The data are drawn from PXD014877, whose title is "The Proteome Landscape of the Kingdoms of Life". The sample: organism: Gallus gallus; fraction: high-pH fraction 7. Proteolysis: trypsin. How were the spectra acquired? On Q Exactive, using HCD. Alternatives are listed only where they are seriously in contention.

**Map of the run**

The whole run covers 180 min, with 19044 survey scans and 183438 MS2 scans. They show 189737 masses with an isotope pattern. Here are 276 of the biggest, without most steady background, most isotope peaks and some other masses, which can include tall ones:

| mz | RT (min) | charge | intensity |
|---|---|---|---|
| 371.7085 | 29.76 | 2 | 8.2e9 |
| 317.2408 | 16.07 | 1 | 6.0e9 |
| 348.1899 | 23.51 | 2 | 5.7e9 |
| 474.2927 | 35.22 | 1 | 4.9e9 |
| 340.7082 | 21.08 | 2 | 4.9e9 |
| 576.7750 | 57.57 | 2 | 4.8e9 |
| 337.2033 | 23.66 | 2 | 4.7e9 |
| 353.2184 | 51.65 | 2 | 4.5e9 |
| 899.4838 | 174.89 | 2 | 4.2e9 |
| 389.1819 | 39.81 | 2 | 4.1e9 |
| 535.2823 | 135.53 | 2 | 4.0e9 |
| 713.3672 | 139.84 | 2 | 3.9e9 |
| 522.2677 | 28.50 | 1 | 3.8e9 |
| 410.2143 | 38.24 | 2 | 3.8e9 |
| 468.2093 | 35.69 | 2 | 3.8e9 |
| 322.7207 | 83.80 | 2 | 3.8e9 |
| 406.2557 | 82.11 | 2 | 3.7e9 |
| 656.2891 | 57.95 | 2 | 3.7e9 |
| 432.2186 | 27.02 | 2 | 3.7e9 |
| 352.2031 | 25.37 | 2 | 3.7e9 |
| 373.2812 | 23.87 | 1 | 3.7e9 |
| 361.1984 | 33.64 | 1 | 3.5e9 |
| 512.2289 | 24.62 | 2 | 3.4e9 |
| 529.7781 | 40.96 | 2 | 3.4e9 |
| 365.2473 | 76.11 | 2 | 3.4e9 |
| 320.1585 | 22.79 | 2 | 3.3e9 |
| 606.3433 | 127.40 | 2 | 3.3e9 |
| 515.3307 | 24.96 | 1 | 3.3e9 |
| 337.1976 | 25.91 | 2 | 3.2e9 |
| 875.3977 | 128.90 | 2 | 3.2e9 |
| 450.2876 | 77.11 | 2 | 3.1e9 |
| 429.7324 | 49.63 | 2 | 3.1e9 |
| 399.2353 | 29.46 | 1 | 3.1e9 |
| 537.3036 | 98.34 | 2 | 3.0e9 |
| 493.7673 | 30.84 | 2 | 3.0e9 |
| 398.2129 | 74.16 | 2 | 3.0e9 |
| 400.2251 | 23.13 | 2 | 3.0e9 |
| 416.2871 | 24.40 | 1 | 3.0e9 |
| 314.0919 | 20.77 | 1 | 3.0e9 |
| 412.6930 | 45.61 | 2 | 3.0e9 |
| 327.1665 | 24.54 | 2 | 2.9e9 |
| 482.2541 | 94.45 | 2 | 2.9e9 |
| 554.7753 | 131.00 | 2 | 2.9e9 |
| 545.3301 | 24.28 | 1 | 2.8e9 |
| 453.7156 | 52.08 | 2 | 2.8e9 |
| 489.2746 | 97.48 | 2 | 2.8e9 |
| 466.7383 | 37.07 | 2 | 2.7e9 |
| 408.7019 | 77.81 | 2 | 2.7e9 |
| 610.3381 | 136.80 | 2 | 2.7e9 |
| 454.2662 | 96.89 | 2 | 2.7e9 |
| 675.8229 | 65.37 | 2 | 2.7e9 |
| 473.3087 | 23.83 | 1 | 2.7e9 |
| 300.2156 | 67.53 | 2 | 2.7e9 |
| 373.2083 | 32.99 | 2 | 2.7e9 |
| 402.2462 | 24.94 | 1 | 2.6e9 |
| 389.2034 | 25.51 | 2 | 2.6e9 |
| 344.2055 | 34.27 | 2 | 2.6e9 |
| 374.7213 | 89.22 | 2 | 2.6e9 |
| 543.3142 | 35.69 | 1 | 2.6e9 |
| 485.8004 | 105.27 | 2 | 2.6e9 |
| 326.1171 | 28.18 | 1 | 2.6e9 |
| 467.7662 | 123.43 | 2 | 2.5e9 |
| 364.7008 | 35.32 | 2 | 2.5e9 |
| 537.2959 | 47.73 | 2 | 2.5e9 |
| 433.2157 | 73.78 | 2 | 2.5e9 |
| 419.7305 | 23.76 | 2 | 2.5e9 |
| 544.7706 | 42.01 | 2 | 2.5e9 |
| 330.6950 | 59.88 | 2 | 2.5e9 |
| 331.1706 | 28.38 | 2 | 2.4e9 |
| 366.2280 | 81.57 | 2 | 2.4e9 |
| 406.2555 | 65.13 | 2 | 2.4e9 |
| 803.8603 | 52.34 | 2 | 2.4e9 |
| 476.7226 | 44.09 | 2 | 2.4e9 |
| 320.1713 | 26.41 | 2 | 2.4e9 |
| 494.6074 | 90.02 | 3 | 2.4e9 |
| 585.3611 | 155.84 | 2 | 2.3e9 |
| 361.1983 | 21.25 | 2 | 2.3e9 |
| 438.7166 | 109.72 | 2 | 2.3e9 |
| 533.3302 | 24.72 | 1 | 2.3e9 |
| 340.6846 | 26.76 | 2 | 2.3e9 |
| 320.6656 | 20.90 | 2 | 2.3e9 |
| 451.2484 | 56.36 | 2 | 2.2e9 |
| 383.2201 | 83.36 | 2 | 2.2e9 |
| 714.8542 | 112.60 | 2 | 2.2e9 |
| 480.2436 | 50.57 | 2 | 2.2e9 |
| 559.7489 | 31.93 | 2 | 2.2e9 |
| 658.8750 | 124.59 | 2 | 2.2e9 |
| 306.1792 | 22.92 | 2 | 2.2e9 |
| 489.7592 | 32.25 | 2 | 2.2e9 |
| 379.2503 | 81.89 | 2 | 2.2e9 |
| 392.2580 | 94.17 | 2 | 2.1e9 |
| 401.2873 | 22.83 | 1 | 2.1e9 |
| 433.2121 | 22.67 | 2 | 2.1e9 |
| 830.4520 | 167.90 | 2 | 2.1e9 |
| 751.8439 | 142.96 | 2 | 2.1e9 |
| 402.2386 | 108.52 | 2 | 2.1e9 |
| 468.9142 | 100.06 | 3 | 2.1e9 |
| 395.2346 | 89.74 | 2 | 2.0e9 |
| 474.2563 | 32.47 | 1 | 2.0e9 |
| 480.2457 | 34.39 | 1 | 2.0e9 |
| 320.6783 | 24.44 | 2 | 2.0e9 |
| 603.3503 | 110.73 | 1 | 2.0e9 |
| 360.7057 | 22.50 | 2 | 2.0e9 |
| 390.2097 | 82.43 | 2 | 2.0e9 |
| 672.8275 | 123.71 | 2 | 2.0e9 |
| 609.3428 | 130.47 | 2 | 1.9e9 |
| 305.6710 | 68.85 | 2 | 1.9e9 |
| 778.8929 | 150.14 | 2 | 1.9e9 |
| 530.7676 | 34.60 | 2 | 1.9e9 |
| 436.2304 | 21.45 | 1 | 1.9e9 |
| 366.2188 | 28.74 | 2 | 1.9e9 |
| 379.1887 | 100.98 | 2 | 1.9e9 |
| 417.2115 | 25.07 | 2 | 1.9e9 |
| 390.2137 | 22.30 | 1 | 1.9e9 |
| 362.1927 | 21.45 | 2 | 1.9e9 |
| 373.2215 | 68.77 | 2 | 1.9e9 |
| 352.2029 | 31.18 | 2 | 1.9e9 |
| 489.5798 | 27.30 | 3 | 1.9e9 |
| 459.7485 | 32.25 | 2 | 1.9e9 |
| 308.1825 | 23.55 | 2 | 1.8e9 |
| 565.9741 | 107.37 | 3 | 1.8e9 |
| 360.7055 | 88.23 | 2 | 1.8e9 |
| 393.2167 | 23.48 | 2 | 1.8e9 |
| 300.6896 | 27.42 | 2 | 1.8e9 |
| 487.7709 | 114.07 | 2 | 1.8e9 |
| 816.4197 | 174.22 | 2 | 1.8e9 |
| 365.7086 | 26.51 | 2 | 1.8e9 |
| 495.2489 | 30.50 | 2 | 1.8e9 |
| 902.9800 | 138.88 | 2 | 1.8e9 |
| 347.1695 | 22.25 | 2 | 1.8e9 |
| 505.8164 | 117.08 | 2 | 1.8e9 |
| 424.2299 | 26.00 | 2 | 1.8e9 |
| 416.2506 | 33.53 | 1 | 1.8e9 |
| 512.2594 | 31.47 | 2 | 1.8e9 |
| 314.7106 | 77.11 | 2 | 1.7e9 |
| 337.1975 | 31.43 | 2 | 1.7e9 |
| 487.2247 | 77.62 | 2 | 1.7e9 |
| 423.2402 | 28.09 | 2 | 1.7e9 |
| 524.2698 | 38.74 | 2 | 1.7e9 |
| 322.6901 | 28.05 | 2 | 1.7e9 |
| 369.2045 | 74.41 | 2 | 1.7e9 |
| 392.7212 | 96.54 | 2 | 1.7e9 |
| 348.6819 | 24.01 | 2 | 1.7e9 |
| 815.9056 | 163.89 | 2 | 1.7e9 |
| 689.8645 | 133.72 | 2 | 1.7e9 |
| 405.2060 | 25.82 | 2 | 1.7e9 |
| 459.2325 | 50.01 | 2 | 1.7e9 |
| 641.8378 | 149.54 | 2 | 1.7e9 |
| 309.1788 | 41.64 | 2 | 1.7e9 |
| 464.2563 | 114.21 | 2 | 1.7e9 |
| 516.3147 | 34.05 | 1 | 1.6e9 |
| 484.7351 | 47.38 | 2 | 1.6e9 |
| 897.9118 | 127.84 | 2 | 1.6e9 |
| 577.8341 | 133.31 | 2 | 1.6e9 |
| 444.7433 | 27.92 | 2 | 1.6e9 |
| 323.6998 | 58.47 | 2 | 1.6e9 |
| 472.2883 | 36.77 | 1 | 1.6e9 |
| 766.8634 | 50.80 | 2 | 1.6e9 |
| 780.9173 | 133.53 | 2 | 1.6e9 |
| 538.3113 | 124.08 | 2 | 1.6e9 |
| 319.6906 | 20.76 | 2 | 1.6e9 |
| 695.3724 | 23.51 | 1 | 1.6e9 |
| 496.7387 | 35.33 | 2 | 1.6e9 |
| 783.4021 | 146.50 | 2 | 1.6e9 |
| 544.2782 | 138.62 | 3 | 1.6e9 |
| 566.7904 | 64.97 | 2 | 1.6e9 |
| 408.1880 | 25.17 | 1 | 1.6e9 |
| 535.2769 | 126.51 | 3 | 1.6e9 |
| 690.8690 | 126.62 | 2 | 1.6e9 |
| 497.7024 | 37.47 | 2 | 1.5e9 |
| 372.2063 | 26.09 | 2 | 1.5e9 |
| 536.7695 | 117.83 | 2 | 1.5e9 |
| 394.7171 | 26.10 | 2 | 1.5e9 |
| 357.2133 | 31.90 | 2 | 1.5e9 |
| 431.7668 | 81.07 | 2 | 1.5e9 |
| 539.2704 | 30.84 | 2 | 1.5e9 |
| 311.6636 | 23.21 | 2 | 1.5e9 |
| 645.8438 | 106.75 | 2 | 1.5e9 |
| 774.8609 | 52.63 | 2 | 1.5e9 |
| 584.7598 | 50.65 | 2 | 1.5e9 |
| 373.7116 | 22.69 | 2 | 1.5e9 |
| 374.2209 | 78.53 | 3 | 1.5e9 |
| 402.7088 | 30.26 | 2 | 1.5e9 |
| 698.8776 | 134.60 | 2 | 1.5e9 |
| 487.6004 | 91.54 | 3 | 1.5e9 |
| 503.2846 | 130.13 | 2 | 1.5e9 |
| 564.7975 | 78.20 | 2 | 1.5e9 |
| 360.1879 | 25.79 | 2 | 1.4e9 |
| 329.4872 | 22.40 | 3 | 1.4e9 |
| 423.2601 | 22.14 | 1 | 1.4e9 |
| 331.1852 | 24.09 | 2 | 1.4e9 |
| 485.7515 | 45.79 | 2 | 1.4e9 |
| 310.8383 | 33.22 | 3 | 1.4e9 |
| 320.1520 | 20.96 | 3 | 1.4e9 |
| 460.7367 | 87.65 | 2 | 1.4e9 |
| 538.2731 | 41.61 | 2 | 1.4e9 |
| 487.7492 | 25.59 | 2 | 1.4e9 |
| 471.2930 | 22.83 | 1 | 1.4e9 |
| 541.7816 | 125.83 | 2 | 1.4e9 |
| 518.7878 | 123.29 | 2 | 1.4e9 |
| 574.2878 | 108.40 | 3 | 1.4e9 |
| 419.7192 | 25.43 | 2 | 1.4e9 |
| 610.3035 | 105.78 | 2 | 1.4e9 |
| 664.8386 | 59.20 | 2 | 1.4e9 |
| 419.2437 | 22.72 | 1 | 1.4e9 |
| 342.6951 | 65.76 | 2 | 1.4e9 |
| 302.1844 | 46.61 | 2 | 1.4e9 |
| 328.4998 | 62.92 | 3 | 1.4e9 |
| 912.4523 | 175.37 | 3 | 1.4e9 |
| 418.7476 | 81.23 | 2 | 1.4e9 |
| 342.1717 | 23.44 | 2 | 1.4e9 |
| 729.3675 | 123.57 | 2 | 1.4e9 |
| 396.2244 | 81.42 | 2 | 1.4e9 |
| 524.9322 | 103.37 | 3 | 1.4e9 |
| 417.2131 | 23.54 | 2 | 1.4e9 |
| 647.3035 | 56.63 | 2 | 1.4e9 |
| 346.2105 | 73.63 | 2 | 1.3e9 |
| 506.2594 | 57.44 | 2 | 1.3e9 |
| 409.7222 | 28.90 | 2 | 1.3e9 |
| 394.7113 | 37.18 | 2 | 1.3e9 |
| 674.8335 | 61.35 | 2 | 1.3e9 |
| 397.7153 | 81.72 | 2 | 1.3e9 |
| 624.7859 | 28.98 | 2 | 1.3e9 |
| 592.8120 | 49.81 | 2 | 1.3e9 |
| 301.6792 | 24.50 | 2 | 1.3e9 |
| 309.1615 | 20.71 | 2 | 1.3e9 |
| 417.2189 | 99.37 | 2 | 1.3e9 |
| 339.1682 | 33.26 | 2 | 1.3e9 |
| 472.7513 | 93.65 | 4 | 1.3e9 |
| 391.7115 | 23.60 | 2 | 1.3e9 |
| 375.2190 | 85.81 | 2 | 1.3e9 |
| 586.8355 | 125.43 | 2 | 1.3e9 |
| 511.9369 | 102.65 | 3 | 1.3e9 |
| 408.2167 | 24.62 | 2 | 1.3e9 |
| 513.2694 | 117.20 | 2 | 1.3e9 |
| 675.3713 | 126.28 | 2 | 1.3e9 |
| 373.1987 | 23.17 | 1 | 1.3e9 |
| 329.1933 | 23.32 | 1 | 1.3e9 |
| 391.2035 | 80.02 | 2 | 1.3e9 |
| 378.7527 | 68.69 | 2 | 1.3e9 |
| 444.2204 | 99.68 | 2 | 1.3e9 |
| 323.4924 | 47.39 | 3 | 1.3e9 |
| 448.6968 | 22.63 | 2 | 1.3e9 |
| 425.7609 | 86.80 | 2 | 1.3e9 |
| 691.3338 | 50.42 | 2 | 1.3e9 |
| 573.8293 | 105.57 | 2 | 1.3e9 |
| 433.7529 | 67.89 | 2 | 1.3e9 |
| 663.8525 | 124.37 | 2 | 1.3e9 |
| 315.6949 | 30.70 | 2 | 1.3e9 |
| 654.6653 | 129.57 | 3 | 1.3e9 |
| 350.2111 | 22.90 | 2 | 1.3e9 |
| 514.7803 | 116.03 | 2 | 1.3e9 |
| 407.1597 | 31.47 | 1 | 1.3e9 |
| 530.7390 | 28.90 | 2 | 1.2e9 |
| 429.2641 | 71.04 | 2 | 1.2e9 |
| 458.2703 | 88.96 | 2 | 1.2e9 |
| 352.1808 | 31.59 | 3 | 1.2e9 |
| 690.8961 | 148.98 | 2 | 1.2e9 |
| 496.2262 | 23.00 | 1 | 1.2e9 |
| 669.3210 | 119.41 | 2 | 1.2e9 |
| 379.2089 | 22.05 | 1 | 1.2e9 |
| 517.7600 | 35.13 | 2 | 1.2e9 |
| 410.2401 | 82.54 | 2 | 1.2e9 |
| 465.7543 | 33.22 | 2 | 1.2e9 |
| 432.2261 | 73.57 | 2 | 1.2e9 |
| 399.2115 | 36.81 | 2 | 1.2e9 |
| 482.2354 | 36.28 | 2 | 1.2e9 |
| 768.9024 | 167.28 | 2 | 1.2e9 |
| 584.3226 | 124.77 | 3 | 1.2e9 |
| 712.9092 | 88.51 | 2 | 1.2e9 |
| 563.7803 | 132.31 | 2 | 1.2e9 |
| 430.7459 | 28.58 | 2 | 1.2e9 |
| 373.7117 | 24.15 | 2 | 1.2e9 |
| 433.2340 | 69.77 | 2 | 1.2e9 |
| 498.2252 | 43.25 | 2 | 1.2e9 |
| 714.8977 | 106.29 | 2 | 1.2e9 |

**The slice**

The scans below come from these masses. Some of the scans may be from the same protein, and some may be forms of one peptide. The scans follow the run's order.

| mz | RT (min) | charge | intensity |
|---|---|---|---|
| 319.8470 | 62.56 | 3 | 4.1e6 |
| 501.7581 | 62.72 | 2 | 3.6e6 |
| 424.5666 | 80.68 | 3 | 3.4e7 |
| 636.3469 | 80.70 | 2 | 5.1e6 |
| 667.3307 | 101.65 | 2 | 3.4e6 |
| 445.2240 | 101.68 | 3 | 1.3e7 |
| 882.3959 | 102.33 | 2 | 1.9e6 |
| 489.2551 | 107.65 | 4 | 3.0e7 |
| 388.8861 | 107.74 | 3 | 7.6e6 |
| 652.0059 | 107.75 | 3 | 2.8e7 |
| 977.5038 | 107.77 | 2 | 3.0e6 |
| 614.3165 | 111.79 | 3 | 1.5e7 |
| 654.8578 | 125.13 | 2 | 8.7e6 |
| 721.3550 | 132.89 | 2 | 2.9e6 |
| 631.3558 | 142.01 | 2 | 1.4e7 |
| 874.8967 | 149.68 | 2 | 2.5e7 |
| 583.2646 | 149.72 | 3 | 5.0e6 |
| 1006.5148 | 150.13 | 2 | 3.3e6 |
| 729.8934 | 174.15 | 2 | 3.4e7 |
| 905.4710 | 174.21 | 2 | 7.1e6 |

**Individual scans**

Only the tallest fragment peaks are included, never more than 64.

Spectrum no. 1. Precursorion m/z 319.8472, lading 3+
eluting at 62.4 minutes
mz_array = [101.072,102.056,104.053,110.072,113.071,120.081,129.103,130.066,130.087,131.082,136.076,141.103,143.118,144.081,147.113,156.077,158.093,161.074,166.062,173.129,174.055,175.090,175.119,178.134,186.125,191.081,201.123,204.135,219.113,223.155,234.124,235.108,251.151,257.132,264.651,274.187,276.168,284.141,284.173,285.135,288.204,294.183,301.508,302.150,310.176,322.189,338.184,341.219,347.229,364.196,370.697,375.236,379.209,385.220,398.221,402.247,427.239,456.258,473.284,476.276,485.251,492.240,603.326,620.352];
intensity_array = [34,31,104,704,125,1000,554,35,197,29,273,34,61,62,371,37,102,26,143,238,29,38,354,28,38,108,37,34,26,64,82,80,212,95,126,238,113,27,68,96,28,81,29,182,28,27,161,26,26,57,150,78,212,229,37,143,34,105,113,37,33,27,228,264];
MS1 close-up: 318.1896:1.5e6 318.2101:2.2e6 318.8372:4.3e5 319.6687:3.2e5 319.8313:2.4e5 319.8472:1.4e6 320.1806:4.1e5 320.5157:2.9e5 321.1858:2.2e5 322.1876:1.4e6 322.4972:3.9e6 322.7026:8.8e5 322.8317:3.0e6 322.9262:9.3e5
Possible identities:
* SLHFAQVR, near certain
From: N-alpha-acetyltransferase 25, NatB auxiliary subunit (NAA25, A0A1D5P768)
Assignments:
120.08  immonium F
110.07  immonium H
175.12  y(1)
620.35  y(5)
274.19  y(2)
173.13  a(2)
385.22  y(3)-NH3
603.33  y(5)-NH3
379.21  y(6)^2
251.15  LH internal
338.18  b(3)
370.70  y(6)-NH3^2
402.25  y(3)
473.28  y(4)
456.26  y(4)-NH3
158.09  y(1)-NH3
285.14  HF internal
234.12  b(4)-H2O^2
223.16  LH-CO internal
398.22  LHF internal
201.12  b(2)
101.07  immonium Q
427.24  y(7)-NH3^2
485.25  b(4)
219.11  FA internal

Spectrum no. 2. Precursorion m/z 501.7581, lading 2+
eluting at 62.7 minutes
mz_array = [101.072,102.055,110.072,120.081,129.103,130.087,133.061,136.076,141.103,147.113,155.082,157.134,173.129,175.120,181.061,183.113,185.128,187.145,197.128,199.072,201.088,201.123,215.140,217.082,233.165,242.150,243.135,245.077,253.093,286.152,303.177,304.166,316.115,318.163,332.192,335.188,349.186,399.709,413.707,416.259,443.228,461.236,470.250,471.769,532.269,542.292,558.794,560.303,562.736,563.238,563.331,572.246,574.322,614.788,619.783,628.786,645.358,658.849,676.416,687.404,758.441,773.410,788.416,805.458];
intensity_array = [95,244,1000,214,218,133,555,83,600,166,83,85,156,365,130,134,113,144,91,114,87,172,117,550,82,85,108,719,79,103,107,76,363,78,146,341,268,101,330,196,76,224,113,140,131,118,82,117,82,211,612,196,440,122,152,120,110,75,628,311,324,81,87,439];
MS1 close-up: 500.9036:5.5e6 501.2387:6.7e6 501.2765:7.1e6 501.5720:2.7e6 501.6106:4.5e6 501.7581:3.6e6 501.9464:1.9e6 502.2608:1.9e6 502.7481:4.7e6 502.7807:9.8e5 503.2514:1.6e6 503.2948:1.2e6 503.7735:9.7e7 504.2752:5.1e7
Possible identities:
* DEALLENAK, near certain
From: ATP-dependent (S)-NAD(P)H-hydrate dehydratase (NAXD, A0A8V0YHG3)
Assignments:
245.08  b(2)
217.08  a(2)
574.32  y(5)
316.12  b(3)
758.44  y(7)
687.40  y(6)
102.06  immonium E
461.24  y(4)
129.10  y(1)-H2O
201.12  y(2)-NH3
147.11  y(1)
332.19  y(3)
130.09  y(1)-NH3
443.23  y(4)-H2O

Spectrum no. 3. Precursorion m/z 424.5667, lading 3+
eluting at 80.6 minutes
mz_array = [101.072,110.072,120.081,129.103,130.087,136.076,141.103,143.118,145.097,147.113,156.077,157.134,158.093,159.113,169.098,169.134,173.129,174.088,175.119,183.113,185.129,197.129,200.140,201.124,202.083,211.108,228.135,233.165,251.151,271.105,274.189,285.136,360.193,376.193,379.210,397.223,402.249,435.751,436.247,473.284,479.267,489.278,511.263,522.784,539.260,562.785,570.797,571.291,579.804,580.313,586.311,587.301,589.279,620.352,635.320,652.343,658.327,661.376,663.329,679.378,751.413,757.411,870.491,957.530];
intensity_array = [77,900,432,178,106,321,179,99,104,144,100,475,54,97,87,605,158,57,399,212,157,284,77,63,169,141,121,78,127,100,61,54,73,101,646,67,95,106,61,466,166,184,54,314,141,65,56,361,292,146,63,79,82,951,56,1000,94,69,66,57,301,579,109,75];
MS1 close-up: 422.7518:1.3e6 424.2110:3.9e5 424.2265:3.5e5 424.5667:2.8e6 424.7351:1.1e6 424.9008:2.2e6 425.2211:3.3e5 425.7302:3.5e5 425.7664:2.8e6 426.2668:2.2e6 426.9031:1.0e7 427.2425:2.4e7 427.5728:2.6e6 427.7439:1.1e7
Against scan 1, this peptide measures about 314.16 Da heavier. Recurring here: that scan's y(1), y(2), y(3), y(4), y(5) and y(6)^2. Shifted by that mass: scan 1's b(3) to 652.34 (b(6) here).
Possible identities:
* LNSSLHFAQVR, near certain
From: N-alpha-acetyltransferase 25, NatB auxiliary subunit (NAA25, A0A1D5P768)
Assignments:
652.34  b(6)
620.35  y(5)
110.07  immonium H
379.21  y(6)^2
757.41  y(6)
473.28  y(4)
120.08  immonium F
175.12  y(1)
571.29  y(10)-NH3^2
522.78  y(9)^2
579.80  y(10)^2
183.11  SL-H2O internal
202.08  NS internal
479.27  y(8)^2
173.13  SL-CO internal
211.11  b(2)-NH3
251.15  LH internal
228.14  b(2)
870.49  y(7)
435.75  y(7)^2
402.25  y(3)
101.07  immonium Q
200.14  a(2)
957.53  y(8)
201.12  SL internal
274.19  y(2)
174.09  NS-CO internal
635.32  b(6)-NH3
570.80  y(10)-H2O^2
285.14  HF internal
158.09  y(1)-NH3

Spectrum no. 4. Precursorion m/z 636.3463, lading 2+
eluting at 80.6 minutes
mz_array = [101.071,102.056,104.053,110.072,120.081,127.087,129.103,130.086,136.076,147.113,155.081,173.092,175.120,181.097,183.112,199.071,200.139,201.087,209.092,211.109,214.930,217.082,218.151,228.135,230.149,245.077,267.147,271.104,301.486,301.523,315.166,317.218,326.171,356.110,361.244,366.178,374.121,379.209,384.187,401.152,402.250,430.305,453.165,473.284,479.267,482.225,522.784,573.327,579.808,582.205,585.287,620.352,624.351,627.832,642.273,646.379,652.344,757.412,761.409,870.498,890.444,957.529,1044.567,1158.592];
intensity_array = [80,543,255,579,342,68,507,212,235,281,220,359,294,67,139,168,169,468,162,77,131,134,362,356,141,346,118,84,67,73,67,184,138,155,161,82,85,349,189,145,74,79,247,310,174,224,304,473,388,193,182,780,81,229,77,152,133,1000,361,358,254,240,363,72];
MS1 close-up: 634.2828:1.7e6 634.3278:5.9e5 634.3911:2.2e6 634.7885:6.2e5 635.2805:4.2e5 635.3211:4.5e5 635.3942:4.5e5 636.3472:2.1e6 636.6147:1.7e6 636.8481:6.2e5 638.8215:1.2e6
The same neutral mass as scan 3, in a different charge state and at about the same time. Shared peaks include scan 3's y(5), y(6), y(6)^2, y(7), y(8), y(8)^2, y(9)^2 and y(10)^2.
Possible identities:
* LNSSLHFAQVR, near certain
From: N-alpha-acetyltransferase 25, NatB auxiliary subunit (NAA25, A0A1D5P768)
Assignments:
757.41  y(6)
620.35  y(5)
110.07  immonium H
579.81  y(10)^2
1044.57  y(9)
870.50  y(7)
228.14  b(2)
379.21  y(6)^2
120.08  immonium F
473.28  y(4)
522.78  y(9)^2
175.12  y(1)
957.53  y(8)
627.83  prec-NH3^2
384.19  b(4)-H2O
479.27  y(8)^2
200.14  a(2)
652.34  b(6)
624.35  a(6)
101.07  immonium Q
211.11  b(2)-NH3
402.25  y(3)
1158.59  y(10)
315.17  b(3)

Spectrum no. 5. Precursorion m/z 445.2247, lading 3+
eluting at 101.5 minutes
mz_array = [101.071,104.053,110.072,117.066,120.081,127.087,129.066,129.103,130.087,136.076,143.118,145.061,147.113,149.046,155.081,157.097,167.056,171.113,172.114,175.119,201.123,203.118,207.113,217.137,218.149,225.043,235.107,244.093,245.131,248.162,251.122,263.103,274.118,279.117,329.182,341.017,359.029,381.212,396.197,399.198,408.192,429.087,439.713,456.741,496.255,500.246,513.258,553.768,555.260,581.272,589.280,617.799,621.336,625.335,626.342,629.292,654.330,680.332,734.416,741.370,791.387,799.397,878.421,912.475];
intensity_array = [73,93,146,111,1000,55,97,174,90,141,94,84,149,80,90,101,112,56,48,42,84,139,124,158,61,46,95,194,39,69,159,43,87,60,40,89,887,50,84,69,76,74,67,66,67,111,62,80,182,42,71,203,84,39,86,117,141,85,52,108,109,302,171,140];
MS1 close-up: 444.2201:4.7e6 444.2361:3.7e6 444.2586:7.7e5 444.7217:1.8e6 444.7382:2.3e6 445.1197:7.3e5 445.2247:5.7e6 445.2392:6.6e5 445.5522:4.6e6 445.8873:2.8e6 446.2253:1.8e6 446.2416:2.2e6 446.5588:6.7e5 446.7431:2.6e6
Possible identities:
* VGADLSHVFC(cam)TK, near certain
From: ATP-dependent (S)-NAD(P)H-hydrate dehydratase (NAXD, A0A8V0YHG3)
Assignments:
120.08  immonium F
617.80  y(11)^2
244.09  GAD internal
555.26  y(4)
129.10  a(2)
878.42  y(7)
147.11  y(1)
110.07  immonium H
654.33  y(5)
791.39  y(6)
157.10  b(2)
130.09  y(1)-NH3
680.33  b(7)
396.20  y(6)^2
553.77  y(9)^2
408.19  y(3)
248.16  y(2)
439.71  y(7)^2
496.26  y(8)^2
Apparently also in the isolation window: GSFMLGLETHDK [z=3] - b(2) 145.06, y(3) 399.20, y(4) 500.25, y(5) 629.29, y(7) 799.40, y(8) 912.48

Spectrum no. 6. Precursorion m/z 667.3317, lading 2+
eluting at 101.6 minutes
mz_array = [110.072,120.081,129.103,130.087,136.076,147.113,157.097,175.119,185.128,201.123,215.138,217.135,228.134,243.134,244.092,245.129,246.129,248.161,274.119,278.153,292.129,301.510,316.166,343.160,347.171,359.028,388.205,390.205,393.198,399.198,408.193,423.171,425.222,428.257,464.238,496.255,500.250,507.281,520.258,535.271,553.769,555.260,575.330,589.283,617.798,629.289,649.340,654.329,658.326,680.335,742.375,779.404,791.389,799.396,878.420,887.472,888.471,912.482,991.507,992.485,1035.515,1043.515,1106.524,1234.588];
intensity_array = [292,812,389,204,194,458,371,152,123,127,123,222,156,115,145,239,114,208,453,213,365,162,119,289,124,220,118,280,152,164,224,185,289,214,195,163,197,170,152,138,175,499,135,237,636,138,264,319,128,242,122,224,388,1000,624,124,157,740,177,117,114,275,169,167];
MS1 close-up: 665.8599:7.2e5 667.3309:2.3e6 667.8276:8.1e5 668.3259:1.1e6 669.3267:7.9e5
The same neutral mass as scan 5, at another charge and at about the same time. The peaks in common include scan 5's y(3), y(4), y(5), y(6), y(7), y(8)^2, y(9)^2 and y(11)^2.
Possible identities:
* VGADLSHVFC(cam)TK, near certain
From: ATP-dependent (S)-NAD(P)H-hydrate dehydratase (NAXD, A0A8V0YHG3)
Assignments:
120.08  immonium F
617.80  y(11)^2
878.42  y(7)
555.26  y(4)
147.11  y(1)
129.10  a(2)
791.39  y(6)
157.10  b(2)
654.33  y(5)
110.07  immonium H
343.16  b(4)
390.21  b(8)^2
680.34  b(7)
589.28  y(10)^2
779.40  b(8)
408.19  y(3)
248.16  y(2)
130.09  y(1)-NH3
991.51  y(8)
553.77  y(9)^2
1106.52  y(9)
1234.59  y(11)
496.26  y(8)^2
228.13  b(3)
244.09  GAD internal
658.33  prec-H2O^2
201.12  LS internal
Apparently also in the isolation window: GSFMLGLETHDK [z=2] - b(3) 292.13, y(3) 399.20, b(4) 423.17, y(4) 500.25, y(5) 629.29, y(6) 742.38, y(7) 799.40, y(8) 912.48, y(9) 1043.52

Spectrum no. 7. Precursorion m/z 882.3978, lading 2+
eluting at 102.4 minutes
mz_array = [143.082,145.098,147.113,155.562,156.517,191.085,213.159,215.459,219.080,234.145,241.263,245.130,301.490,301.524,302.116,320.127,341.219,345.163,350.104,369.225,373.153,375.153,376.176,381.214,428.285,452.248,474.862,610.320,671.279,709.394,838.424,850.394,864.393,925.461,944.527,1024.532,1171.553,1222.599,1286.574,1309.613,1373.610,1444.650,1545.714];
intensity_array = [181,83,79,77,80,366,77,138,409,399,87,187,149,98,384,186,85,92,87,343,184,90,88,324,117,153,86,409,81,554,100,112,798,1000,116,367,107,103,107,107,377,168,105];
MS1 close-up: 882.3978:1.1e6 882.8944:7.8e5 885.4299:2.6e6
Possible identities:
* SMTASDM(ox)VSEVGTAFSK, near certain
From: ATP-dependent (S)-NAD(P)H-hydrate dehydratase (NAXD, A0A8V0YHG3)
Assignments:
925.46  y(9)
709.39  y(7)
610.32  y(6)
219.08  b(2)
234.15  y(2)
302.12  b(3)-H2O
1373.61  y(13)
1024.53  y(10)
191.09  a(2)
381.21  y(3)
320.13  b(3)
373.15  b(4)-H2O
1444.65  y(14)
452.25  y(4)
850.39  prec-CH4SO^2
1286.57  y(12)
1171.55  y(11)
1545.71  y(15)
1222.60  y(12)-CH4SO
838.42  y(8)
375.15  TASD internal
147.11  y(1)

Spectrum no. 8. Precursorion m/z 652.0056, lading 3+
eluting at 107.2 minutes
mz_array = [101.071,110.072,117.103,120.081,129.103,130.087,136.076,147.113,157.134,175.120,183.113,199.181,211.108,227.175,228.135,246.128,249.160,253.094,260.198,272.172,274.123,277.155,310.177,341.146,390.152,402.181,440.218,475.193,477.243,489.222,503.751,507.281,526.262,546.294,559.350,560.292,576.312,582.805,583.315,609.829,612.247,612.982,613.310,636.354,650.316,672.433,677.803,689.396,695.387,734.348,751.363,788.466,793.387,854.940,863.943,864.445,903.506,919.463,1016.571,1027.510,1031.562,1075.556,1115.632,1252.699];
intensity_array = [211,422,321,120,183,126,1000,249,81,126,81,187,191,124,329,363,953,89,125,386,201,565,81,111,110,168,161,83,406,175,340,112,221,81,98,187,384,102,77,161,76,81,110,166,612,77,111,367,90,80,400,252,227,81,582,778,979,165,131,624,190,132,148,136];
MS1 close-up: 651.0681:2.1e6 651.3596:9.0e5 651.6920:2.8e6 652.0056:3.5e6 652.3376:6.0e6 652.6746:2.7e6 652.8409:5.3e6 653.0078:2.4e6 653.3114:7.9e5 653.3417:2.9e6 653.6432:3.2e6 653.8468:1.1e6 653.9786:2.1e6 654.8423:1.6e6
Possible identities:
* VQSSYHHSVQEIGELLK, near certain
From: N-alpha-acetyltransferase 25, NatB auxiliary subunit (NAA25, A0A1D5P768)
Assignments:
136.08  immonium Y
863.94  y(15)^2
110.07  immonium H
228.14  b(2)
147.11  y(1)
101.07  immonium Q
211.11  b(2)-NH3
129.10  y(1)-H2O
919.46  y(16)-NH3^2
1115.63  y(10)
1252.70  y(11)
130.09  y(1)-NH3
260.20  y(2)
559.35  y(5)
695.39  y(12)^2
475.19  SSYH internal
854.94  y(15)-H2O^2
672.43  y(6)
Apparently also in the isolation window: YLYLTPQDYK [z=2] - b(2) 277.16, y(2) 310.18, b(3) 440.22, y(5) 650.32, y(6) 751.36, y(7) 864.45, y(8) 1027.51

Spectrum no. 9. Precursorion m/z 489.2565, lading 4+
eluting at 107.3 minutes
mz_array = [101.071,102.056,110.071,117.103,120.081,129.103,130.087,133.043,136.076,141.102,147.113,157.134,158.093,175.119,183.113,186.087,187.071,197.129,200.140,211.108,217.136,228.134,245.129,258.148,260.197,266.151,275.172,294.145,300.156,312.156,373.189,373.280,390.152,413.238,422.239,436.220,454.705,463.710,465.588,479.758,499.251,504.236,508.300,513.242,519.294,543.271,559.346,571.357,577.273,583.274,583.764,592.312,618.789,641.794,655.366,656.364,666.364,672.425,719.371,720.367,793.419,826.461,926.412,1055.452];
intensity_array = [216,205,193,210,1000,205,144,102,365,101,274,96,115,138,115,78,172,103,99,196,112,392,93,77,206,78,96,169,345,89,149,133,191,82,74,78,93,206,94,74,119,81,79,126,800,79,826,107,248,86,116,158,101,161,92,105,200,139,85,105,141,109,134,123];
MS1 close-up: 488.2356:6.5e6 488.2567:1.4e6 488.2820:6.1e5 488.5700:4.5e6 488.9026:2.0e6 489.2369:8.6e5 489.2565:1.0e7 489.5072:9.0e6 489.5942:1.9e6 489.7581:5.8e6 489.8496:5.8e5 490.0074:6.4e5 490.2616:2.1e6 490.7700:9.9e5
Same neutral mass as scan 8, at another charge and at about the same time. The peaks in common include that scan's b(2), y(1), y(2), y(5) and y(6).
Possible identities:
* VQSSYHHSVQEIGELLK, near certain
From: N-alpha-acetyltransferase 25, NatB auxiliary subunit (NAA25, A0A1D5P768)
Assignments:
559.35  y(5)
228.13  b(2)
136.08  immonium Y
300.16  EIG internal
147.11  y(1)
577.27  b(10)^2
101.07  immonium Q
463.71  b(8)^2
260.20  y(2)
129.10  y(1)-H2O
102.06  immonium E
211.11  b(2)-NH3
110.07  immonium H
641.79  b(11)^2
130.09  y(1)-NH3
672.43  y(6)
926.41  b(8)
373.28  y(3)
513.24  b(9)^2
200.14  a(2)
454.71  b(8)-H2O^2
413.24  IGEL internal
504.24  b(9)-H2O^2

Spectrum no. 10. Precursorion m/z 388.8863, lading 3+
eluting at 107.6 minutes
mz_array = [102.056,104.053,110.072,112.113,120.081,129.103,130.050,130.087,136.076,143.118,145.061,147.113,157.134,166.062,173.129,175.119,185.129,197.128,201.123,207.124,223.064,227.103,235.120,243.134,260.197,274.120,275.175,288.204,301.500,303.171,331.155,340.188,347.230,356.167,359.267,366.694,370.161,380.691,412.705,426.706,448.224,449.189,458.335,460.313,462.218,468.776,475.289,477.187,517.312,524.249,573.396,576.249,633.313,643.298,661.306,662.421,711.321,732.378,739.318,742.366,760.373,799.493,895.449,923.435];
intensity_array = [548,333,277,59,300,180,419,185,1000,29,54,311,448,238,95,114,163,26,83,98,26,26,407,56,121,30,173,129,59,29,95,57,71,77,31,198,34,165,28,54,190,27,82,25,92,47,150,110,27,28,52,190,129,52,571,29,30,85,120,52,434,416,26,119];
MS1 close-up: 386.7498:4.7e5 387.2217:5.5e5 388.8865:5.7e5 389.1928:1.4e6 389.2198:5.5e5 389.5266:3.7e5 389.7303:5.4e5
Possible identities:
* MPHPELLSIK, near certain
From: ATR interacting protein (G9MBR2)
Assignments:
102.06  immonium E
799.49  y(7)
104.05  immonium M
147.11  y(1)
110.07  immonium H
130.09  y(1)-NH3
129.10  y(1)-H2O
260.20  y(2)
347.23  y(3)
573.40  y(5)
468.78  y(8)^2
460.31  y(4)

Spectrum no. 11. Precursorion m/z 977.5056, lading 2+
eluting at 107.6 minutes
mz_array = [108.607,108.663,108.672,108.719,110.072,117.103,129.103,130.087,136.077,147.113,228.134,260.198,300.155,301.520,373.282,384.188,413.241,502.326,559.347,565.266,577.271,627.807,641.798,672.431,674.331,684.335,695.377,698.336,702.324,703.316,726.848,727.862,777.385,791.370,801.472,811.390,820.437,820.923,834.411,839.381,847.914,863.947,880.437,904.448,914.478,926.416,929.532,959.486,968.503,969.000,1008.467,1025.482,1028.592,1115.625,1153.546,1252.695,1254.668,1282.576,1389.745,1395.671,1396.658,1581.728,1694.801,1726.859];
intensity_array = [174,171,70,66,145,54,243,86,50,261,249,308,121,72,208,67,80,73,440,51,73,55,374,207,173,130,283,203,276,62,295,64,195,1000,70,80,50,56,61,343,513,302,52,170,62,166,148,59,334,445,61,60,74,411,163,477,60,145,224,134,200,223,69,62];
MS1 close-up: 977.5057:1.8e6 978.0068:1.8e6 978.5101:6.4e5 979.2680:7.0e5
The same neutral mass as scan 9, in a different charge state and at about the same time. Shared peaks include scan 9's b(8), b(10)^2, b(11)^2, y(1), y(2), y(3), y(5) and y(6).
Possible identities:
* VQSSYHHSVQEIGELLK, near certain
From: N-alpha-acetyltransferase 25, NatB auxiliary subunit (NAA25, A0A1D5P768)
Assignments:
791.37  b(14)^2
847.91  b(15)^2
1252.70  y(11)
969.00  prec-NH3^2
559.35  y(5)
1115.63  y(10)
641.80  b(11)^2
839.38  b(7)
968.50  prec-H2O^2
260.20  y(2)
863.95  y(15)^2
726.85  b(13)^2
695.38  y(12)^2
702.32  b(6)
147.11  y(1)
228.13  b(2)
129.10  y(1)-H2O
1389.75  y(12)
1581.73  b(14)
373.28  y(3)
672.43  y(6)
698.34  b(12)^2
674.33  a(6)
904.45  b(16)^2
926.42  b(8)
1153.55  b(10)
929.53  y(8)
1282.58  b(11)
110.07  immonium H
1395.67  b(12)
300.16  EIG internal
130.09  y(1)-NH3
811.39  a(7)
413.24  IGEL internal
1028.59  y(9)
577.27  b(10)^2
502.33  y(4)
801.47  y(7)
1694.80  b(15)
384.19  b(4)-H2O
1726.86  y(15)
1008.47  b(9)-NH3
1025.48  b(9)
565.27  b(5)
136.08  immonium Y
820.44  y(14)^2

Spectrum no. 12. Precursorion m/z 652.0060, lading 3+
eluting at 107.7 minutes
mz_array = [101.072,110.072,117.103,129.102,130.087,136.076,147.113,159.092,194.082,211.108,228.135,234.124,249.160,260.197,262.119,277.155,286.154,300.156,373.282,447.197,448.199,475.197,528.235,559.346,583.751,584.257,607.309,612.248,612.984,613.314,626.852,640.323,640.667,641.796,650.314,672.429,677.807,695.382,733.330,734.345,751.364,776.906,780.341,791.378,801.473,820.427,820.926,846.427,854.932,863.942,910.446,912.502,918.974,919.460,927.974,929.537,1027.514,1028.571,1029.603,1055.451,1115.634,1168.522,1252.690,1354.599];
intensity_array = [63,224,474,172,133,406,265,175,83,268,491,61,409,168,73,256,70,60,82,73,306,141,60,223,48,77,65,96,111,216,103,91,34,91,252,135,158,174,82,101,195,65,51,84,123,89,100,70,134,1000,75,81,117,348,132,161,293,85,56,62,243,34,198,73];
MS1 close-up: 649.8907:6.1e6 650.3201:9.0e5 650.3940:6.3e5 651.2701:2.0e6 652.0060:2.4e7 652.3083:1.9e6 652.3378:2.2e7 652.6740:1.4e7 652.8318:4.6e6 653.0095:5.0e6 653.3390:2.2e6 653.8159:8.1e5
The same neutral mass as scan 11, in a different charge state and at about the same time. Recurring here: scan 11's y(6), y(7), y(8), y(10), y(11), y(12)^2, y(14)^2 and y(15)^2.
Possible identities:
* VQSSYHHSVQEIGELLK, near certain
From: N-alpha-acetyltransferase 25, NatB auxiliary subunit (NAA25, A0A1D5P768)
Assignments:
863.94  y(15)^2
228.14  b(2)
136.08  immonium Y
919.46  y(16)-NH3^2
211.11  b(2)-NH3
147.11  y(1)
1115.63  y(10)
110.07  immonium H
559.35  y(5)
1252.69  y(11)
695.38  y(12)^2
129.10  y(1)-H2O
260.20  y(2)
929.54  y(8)
475.20  SSYH internal
672.43  y(6)
854.93  y(15)-H2O^2
130.09  y(1)-NH3
927.97  y(16)^2
801.47  y(7)
918.97  y(16)-H2O^2
626.85  y(11)^2
820.93  y(14)^2+i
641.80  b(11)^2
820.43  y(14)^2
373.28  y(3)
912.50  y(8)-NH3
776.91  y(13)^2
101.07  immonium Q
300.16  EIG internal

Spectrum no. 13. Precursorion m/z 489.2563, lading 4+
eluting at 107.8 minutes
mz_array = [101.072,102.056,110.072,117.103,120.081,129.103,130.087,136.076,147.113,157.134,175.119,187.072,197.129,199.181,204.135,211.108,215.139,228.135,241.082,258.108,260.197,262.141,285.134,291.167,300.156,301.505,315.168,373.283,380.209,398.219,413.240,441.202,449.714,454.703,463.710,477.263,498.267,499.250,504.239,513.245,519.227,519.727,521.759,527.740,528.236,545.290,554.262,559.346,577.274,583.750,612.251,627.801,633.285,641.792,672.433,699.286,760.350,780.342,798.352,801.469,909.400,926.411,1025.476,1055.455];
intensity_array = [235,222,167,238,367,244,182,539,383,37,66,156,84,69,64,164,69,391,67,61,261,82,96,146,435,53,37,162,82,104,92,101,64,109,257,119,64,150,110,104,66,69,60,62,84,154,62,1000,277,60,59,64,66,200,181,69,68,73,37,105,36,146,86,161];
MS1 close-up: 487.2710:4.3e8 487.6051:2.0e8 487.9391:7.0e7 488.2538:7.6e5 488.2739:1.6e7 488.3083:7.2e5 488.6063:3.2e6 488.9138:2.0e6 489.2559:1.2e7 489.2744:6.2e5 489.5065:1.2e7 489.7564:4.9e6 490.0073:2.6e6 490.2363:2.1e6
Same neutral mass as scan 12, at another charge and at about the same time. Shared peaks include scan 12's b(2), b(11)^2, y(1), y(2), y(3), y(5), y(6) and y(7).
Possible identities:
* VQSSYHHSVQEIGELLK, near certain
From: N-alpha-acetyltransferase 25, NatB auxiliary subunit (NAA25, A0A1D5P768)
Assignments:
559.35  y(5)
136.08  immonium Y
300.16  EIG internal
228.14  b(2)
147.11  y(1)
577.27  b(10)^2
260.20  y(2)
463.71  b(8)^2
129.10  y(1)-H2O
101.07  immonium Q
102.06  immonium E
641.79  b(11)^2
130.09  y(1)-NH3
672.43  y(6)
110.07  immonium H
211.11  b(2)-NH3
373.28  y(3)
187.07  GE internal
926.41  b(8)
504.24  b(9)-H2O^2
454.70  b(8)-H2O^2
801.47  y(7)
513.25  b(9)^2
413.24  IGEL internal
1025.48  b(9)
633.29  b(11)-NH3^2
258.11  QE internal
315.17  b(3)

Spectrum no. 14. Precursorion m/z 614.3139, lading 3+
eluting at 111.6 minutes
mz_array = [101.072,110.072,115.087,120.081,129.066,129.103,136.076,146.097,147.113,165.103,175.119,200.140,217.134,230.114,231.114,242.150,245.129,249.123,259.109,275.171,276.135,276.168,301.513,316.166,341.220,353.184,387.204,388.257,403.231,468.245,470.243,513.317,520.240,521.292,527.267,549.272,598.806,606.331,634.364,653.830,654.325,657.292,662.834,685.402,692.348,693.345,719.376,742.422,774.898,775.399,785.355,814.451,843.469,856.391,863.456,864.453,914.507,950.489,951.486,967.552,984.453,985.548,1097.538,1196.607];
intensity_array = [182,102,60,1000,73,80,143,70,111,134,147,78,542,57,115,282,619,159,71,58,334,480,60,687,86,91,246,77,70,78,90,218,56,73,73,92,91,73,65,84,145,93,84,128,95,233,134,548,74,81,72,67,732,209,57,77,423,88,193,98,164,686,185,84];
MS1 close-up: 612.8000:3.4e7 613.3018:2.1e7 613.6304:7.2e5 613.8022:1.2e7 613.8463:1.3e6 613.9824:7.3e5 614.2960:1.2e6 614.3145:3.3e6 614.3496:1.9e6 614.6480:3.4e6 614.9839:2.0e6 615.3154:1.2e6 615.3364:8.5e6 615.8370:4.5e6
Possible identities:
* GAFQLQVLQAQHEDTR, near certain
From: ATR interacting protein (G9MBR2)
Assignments:
120.08  immonium F
985.55  b(9)
276.17  y(2)
276.14  b(3)
856.39  y(7)
1097.54  y(9)
101.07  a(2)
984.45  y(8)
175.12  y(1)
654.33  y(11)-NH3^2
719.38  y(12)^2
110.07  immonium H
657.29  y(5)
549.27  y(9)^2
598.81  y(10)^2
341.22  LQV internal
653.83  y(11)-H2O^2
662.83  y(11)^2
1196.61  y(10)
775.40  y(13)-NH3^2+i
774.90  y(13)-NH3^2
129.07  b(2)
785.36  y(6)
520.24  y(4)

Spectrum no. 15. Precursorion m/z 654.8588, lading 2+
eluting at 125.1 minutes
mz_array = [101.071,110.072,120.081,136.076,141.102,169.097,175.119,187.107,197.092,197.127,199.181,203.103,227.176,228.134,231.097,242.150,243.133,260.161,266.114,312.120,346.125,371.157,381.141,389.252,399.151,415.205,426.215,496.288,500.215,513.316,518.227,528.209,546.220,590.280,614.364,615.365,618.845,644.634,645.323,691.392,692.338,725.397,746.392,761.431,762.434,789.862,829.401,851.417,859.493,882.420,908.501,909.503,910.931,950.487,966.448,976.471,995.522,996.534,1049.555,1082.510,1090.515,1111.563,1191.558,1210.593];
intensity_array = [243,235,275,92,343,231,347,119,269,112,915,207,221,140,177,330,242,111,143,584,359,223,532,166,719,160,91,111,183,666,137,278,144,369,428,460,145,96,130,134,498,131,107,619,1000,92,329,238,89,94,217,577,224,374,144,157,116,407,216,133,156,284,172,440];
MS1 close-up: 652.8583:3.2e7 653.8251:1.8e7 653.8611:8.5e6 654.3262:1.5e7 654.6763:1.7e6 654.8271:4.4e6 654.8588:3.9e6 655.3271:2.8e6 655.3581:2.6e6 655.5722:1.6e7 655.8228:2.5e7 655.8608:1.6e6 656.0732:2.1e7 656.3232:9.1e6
Possible identities:
* ALQQHLC(cam)VVQL, likely
From: N-alpha-acetyltransferase 25, NatB auxiliary subunit (NAA25, A0A1D5P768), if the peptide is right
Assignments:
996.53  y(8)
950.49  b(8)
242.15  y(2)-H2O
101.07  immonium Q
243.13  y(2)-NH3
851.42  b(7)
110.07  immonium H
1049.56  b(9)
691.39  b(6)
260.16  y(2)
426.22  b(7)^2

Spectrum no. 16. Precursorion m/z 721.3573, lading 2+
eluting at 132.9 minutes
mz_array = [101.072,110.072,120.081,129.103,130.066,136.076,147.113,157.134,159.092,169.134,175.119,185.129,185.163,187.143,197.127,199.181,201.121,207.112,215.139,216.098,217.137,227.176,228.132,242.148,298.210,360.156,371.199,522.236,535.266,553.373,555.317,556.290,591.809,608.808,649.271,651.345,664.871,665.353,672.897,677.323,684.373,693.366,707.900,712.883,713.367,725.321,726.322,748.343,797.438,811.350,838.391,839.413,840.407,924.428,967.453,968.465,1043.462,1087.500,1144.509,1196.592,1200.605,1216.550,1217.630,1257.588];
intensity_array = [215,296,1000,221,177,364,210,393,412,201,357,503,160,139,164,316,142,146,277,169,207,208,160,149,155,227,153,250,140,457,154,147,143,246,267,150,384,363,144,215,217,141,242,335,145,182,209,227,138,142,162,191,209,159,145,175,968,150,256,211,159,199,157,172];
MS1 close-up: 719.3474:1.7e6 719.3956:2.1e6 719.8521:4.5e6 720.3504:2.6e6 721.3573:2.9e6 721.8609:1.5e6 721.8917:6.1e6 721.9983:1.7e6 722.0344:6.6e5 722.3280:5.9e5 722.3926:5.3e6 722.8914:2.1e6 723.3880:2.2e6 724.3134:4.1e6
Possible identities:
* AILTPNYMEFSR, very likely
From: ATP-dependent (S)-NAD(P)H-hydrate dehydratase (NAXD, A0A8V0YHG3)
Assignments:
120.08  immonium F
1043.46  y(8)
185.13  b(2)
157.13  a(2)
136.08  immonium Y
175.12  y(1)
1144.51  y(9)
522.24  y(8)^2
677.32  y(11)-NH3^2
1257.59  y(10)
298.21  b(3)

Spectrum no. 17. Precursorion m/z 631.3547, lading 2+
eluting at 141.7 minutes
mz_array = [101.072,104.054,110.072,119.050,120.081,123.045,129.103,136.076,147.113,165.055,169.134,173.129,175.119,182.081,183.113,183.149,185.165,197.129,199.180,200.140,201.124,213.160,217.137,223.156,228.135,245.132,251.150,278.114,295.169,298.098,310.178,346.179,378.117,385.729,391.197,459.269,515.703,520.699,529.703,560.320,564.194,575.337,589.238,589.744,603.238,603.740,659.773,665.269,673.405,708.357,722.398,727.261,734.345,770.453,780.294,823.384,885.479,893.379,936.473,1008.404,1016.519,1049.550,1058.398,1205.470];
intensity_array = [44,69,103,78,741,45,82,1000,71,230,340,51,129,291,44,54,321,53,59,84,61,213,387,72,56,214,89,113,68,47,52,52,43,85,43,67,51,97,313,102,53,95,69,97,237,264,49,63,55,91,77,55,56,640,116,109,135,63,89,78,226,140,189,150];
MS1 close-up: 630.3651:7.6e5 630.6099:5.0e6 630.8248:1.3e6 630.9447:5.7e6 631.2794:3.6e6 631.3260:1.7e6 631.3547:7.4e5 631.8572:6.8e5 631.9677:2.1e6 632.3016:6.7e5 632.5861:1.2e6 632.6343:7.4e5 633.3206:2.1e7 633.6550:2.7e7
Possible identities:
* IVLLDS(-h2o)SLEYK, long shot
* IVLLDSS(-h2o)LEYK, long shot
* IVLLDSSLE(-h2o)YK, long shot
* IVLLD(-h2o)SSLEYK, long shot
The site of the modification is ambiguous.
From: T-complex protein 1 subunit gamma (Cct3, P80318, Mus musculus), if the peptide is right
Assignments (first sequence):
136.08  immonium Y
185.17  a(2)
213.16  b(2)
1049.55  y(9)
823.38  y(7)
708.36  y(6)
936.47  y(8)
129.10  y(1)-H2O
147.11  y(1)
310.18  y(2)

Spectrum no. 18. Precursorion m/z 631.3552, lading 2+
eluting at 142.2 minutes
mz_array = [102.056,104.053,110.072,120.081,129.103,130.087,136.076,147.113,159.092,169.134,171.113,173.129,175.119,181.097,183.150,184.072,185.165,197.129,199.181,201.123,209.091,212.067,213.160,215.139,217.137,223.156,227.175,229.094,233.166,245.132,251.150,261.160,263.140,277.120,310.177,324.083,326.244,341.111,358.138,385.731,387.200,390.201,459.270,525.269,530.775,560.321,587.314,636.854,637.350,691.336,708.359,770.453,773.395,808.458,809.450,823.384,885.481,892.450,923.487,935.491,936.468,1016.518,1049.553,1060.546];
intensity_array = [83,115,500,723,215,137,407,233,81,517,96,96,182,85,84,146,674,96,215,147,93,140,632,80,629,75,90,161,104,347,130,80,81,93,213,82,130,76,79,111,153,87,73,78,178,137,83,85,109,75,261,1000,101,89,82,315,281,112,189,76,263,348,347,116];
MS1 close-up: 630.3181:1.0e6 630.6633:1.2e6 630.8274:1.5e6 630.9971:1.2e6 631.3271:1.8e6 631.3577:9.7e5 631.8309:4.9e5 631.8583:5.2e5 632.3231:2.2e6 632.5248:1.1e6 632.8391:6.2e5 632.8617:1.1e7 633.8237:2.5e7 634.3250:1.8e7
Possible identities:
* IVLLDS(-h2o)SLEYK, long shot
* IVLLDSS(-h2o)LEYK, long shot
* IVLLDSSLE(-h2o)YK, long shot
The site of the modification is ambiguous.
From: T-complex protein 1 subunit gamma (Cct3, P80318, Mus musculus)
Assignments (first sequence):
185.17  a(2)
213.16  b(2)
136.08  immonium Y
1049.55  y(9)
823.38  y(7)
936.47  y(8)
708.36  y(6)
147.11  y(1)
129.10  y(1)-H2O
310.18  y(2)
130.09  y(1)-NH3
326.24  b(3)
102.06  immonium E
691.34  y(6)-NH3

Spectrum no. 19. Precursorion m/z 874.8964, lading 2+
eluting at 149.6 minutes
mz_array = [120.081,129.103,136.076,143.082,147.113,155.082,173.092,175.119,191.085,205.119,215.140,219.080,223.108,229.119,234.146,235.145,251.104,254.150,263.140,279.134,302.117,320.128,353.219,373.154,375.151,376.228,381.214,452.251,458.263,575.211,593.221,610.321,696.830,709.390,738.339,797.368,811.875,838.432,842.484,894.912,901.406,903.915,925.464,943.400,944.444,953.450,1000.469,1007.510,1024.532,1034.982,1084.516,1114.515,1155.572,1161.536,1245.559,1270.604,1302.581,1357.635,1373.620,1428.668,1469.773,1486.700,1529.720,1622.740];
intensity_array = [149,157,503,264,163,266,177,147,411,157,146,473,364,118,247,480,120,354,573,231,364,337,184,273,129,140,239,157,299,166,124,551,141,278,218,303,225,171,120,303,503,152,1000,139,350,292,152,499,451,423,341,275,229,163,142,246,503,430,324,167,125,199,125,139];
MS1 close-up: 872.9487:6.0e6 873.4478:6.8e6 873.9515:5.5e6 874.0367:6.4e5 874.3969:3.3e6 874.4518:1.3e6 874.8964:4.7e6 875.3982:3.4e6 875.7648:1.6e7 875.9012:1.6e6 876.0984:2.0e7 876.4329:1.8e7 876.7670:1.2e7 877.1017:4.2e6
Possible identities:
* SMTASDMVSEVGTAFSK at M+1, near certain
From: ATP-dependent (S)-NAD(P)H-hydrate dehydratase (NAXD, A0A8V0YHG3)
Assignments:
925.46  y(9)
610.32  y(6)
1007.51  y(10)-NH3
219.08  b(2)
1024.53  y(10)
1357.64  y(13)
191.09  a(2)
302.12  b(3)-H2O
320.13  b(3)
709.39  y(7)
373.15  b(4)-H2O
155.08  TA-H2O internal
234.15  y(2)
1270.60  y(12)
381.21  y(3)
1155.57  y(11)
173.09  TA internal
838.43  y(8)
1428.67  y(14)
575.21  b(6)-H2O
147.11  y(1)
452.25  y(4)
129.10  y(1)-H2O
120.08  immonium F
375.15  TASD internal
1529.72  y(15)
593.22  b(6)
229.12  EV internal

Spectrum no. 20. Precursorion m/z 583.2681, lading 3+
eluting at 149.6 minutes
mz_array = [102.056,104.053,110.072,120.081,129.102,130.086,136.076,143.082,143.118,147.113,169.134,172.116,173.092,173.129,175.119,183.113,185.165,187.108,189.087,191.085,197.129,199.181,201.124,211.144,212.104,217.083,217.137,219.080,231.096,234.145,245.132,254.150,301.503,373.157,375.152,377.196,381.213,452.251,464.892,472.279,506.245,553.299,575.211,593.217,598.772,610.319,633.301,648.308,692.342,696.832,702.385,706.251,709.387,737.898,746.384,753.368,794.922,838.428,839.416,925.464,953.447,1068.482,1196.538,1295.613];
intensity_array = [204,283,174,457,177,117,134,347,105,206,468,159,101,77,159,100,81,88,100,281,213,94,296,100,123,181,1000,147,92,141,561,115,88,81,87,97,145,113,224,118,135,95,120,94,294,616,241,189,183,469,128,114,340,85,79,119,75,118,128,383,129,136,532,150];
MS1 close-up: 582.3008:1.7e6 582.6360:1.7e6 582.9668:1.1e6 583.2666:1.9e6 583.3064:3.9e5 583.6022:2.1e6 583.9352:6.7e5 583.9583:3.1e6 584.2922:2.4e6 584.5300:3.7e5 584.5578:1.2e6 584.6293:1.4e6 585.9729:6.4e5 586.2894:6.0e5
Compared with scan 7, the neutral mass is about 16.00 Da lighter. Shared peaks include that scan's y(1), y(2), y(3), y(4), y(6), y(7), y(8) and y(9).
Possible identities:
* SMTASDMVSEVGTAFSK, near certain
From: ATP-dependent (S)-NAD(P)H-hydrate dehydratase (NAXD, A0A8V0YHG3)
Assignments:
610.32  y(6)
120.08  immonium F
925.46  y(9)
709.39  y(7)
104.05  immonium M
191.09  a(2)
147.11  y(1)
102.06  immonium E
129.10  y(1)-H2O
219.08  b(2)
381.21  y(3)
234.15  y(2)
575.21  b(6)-H2O
838.43  y(8)
130.09  y(1)-NH3
706.25  b(7)-H2O
452.25  y(4)
553.30  y(5)
375.15  TASD internal
373.16  b(4)-H2O

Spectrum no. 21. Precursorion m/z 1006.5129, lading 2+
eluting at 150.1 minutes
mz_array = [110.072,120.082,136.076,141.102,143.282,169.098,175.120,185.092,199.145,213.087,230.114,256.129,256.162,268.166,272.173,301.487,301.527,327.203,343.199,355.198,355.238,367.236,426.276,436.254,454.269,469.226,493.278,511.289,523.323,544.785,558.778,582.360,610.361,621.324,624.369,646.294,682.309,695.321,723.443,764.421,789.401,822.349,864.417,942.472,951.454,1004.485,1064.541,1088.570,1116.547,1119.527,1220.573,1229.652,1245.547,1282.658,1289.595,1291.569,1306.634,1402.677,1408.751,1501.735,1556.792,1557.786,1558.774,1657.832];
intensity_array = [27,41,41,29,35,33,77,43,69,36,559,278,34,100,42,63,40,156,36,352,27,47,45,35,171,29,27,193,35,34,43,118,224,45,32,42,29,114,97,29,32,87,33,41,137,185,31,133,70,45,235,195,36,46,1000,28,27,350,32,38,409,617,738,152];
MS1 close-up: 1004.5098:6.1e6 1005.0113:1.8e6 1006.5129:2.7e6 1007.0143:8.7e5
Possible identities: not identified

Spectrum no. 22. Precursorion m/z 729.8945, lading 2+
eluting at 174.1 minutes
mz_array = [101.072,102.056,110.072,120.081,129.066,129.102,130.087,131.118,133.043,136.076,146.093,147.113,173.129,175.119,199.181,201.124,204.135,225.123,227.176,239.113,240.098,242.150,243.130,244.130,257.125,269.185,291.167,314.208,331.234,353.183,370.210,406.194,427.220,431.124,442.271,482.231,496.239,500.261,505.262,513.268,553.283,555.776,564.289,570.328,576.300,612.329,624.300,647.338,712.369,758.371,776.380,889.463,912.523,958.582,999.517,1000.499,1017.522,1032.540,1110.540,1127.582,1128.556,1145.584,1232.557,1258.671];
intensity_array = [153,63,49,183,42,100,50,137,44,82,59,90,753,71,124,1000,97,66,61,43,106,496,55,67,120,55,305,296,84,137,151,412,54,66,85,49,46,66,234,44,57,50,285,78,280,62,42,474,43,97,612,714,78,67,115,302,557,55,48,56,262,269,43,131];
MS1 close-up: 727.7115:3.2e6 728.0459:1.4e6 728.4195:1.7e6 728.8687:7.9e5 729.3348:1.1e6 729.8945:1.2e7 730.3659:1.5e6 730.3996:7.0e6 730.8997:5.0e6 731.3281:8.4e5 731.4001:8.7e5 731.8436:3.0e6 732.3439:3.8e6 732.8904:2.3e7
Possible identities:
* SLLQQLEAAVDSGK, near certain
From: N-alpha-acetyltransferase 25, NatB auxiliary subunit (NAA25, A0A1D5P768)
Assignments:
201.12  b(2)
173.13  a(2)
889.46  y(9)
776.38  y(8)
1017.52  y(10)
242.15  LQ internal
647.34  y(7)
406.19  y(4)
291.17  y(3)
1000.50  y(10)-NH3
314.21  b(3)
564.29  y(11)-H2O^2
576.30  y(6)
1145.58  y(11)
1128.56  y(11)-NH3
505.26  y(5)
101.07  immonium Q
370.21  LQQ internal
1258.67  y(12)
199.18  LL-CO internal
257.13  QQ internal
999.52  y(10)-H2O
129.10  y(1)-H2O
204.14  y(2)
758.37  y(8)-H2O
147.11  y(1)
442.27  b(4)
570.33  b(5)
500.26  y(10)-H2O^2
102.06  immonium E
227.18  LL internal
130.09  y(1)-NH3

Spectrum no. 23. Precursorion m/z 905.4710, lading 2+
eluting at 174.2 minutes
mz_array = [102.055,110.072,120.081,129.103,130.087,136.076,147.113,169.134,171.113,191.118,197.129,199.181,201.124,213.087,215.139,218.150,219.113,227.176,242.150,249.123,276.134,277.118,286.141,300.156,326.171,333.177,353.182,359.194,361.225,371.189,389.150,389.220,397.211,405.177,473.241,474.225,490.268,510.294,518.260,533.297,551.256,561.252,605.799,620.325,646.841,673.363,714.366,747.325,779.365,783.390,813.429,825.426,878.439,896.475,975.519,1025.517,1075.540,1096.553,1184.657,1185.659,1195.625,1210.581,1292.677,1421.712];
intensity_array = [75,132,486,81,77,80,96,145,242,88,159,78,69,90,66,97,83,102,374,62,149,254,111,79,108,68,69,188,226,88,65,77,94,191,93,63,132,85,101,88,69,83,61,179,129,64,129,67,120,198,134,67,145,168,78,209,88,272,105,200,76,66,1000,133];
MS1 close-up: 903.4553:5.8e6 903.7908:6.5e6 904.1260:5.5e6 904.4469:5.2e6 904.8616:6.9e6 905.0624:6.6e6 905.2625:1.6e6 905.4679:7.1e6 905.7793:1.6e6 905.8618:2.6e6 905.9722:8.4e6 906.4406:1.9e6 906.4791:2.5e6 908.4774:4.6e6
Possible identities:
* LGAFEPVAELYSSLDAK, near certain
From: N-alpha-acetyltransferase 25, NatB auxiliary subunit (NAA25, A0A1D5P768)
Assignments:
1292.68  y(12)
120.08  immonium F
242.15  b(3)
1096.55  y(10)
277.12  FE internal
171.11  b(2)
361.23  a(4)
1025.52  y(9)
783.39  y(7)
405.18  GAFE internal
620.33  y(6)
896.48  y(8)
197.13  PV internal
276.13  GAF internal
169.13  PV-CO internal
1421.71  y(13)
490.27  a(5)
646.84  y(12)^2
326.17  EPV internal
518.26  b(5)
218.15  y(2)
147.11  y(1)
397.21  EPVA internal
473.24  FEPV internal
191.12  AF-CO internal
533.30  y(5)
510.29  PVAEL internal
219.11  AF internal
129.10  y(1)-H2O
136.08  immonium Y
300.16  VAE internal
389.22  b(4)
130.09  y(1)-NH3
1195.63  y(11)
102.06  immonium E
201.12  y(2)-NH3
333.18  y(3)
249.12  FE-CO internal

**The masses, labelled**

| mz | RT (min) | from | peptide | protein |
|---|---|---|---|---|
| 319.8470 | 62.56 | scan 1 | SLHFAQVR | NAA25 |
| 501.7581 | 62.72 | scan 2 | DEALLENAK | NAXD |
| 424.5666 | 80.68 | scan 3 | LNSSLHFAQVR | NAA25 |
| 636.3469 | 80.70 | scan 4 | LNSSLHFAQVR | NAA25 |
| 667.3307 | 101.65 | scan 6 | VGADLSHVFC(cam)TK | NAXD |
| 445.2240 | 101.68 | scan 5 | VGADLSHVFC(cam)TK | NAXD |
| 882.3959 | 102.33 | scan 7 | SMTASDM(ox)VSEVGTAFSK | NAXD |
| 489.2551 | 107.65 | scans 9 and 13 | VQSSYHHSVQEIGELLK | NAA25 |
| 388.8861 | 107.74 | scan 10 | MPHPELLSIK | ATR interacting protein (G9MBR2) |
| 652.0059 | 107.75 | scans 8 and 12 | VQSSYHHSVQEIGELLK | NAA25 |
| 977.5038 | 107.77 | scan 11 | VQSSYHHSVQEIGELLK | NAA25 |
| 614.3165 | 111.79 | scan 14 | GAFQLQVLQAQHEDTR | ATR interacting protein (G9MBR2) |
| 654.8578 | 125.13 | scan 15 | ALQQHLC(cam)VVQL (uncertain) | NAA25, if the peptide is right |
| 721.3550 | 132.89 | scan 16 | AILTPNYMEFSR | NAXD |
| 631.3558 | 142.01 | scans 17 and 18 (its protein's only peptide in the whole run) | IVLLDS(-h2o)SLEYK (site uncertain) | Cct3 (rests on one peptide) |
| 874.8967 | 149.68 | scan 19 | SMTASDMVSEVGTAFSK at M+1 | NAXD |
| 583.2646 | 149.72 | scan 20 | SMTASDMVSEVGTAFSK | NAXD |
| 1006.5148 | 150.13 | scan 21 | unassigned | - |
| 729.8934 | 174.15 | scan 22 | SLLQQLEAAVDSGK | NAA25 |
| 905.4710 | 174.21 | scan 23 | LGAFEPVAELYSSLDAK | NAA25 |

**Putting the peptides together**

- Scans 1, 3, 4, 8, 9, 11, 12, 13, 22 and 23: 5 peptides of N-alpha-acetyltransferase 25, NatB auxiliary subunit (NAA25, A0A1D5P768). These scans cover residues 519-535, 603-613, 729-742 and 945-961 of its 972 residues. Scan 15 may belong here too.
- Scans 2, 5, 6, 7, 16, 19 and 20: 4 peptides of ATP-dependent (S)-NAD(P)H-hydrate dehydratase (NAXD, A0A8V0YHG3). These scans cover residues 444-455, 502-510, 546-557 and 672-688 of its 692 residues.
- Scans 10 and 14: 2 peptides of ATR interacting protein (G9MBR2). These scans cover residues 117-132 and 289-298 of its 822 residues.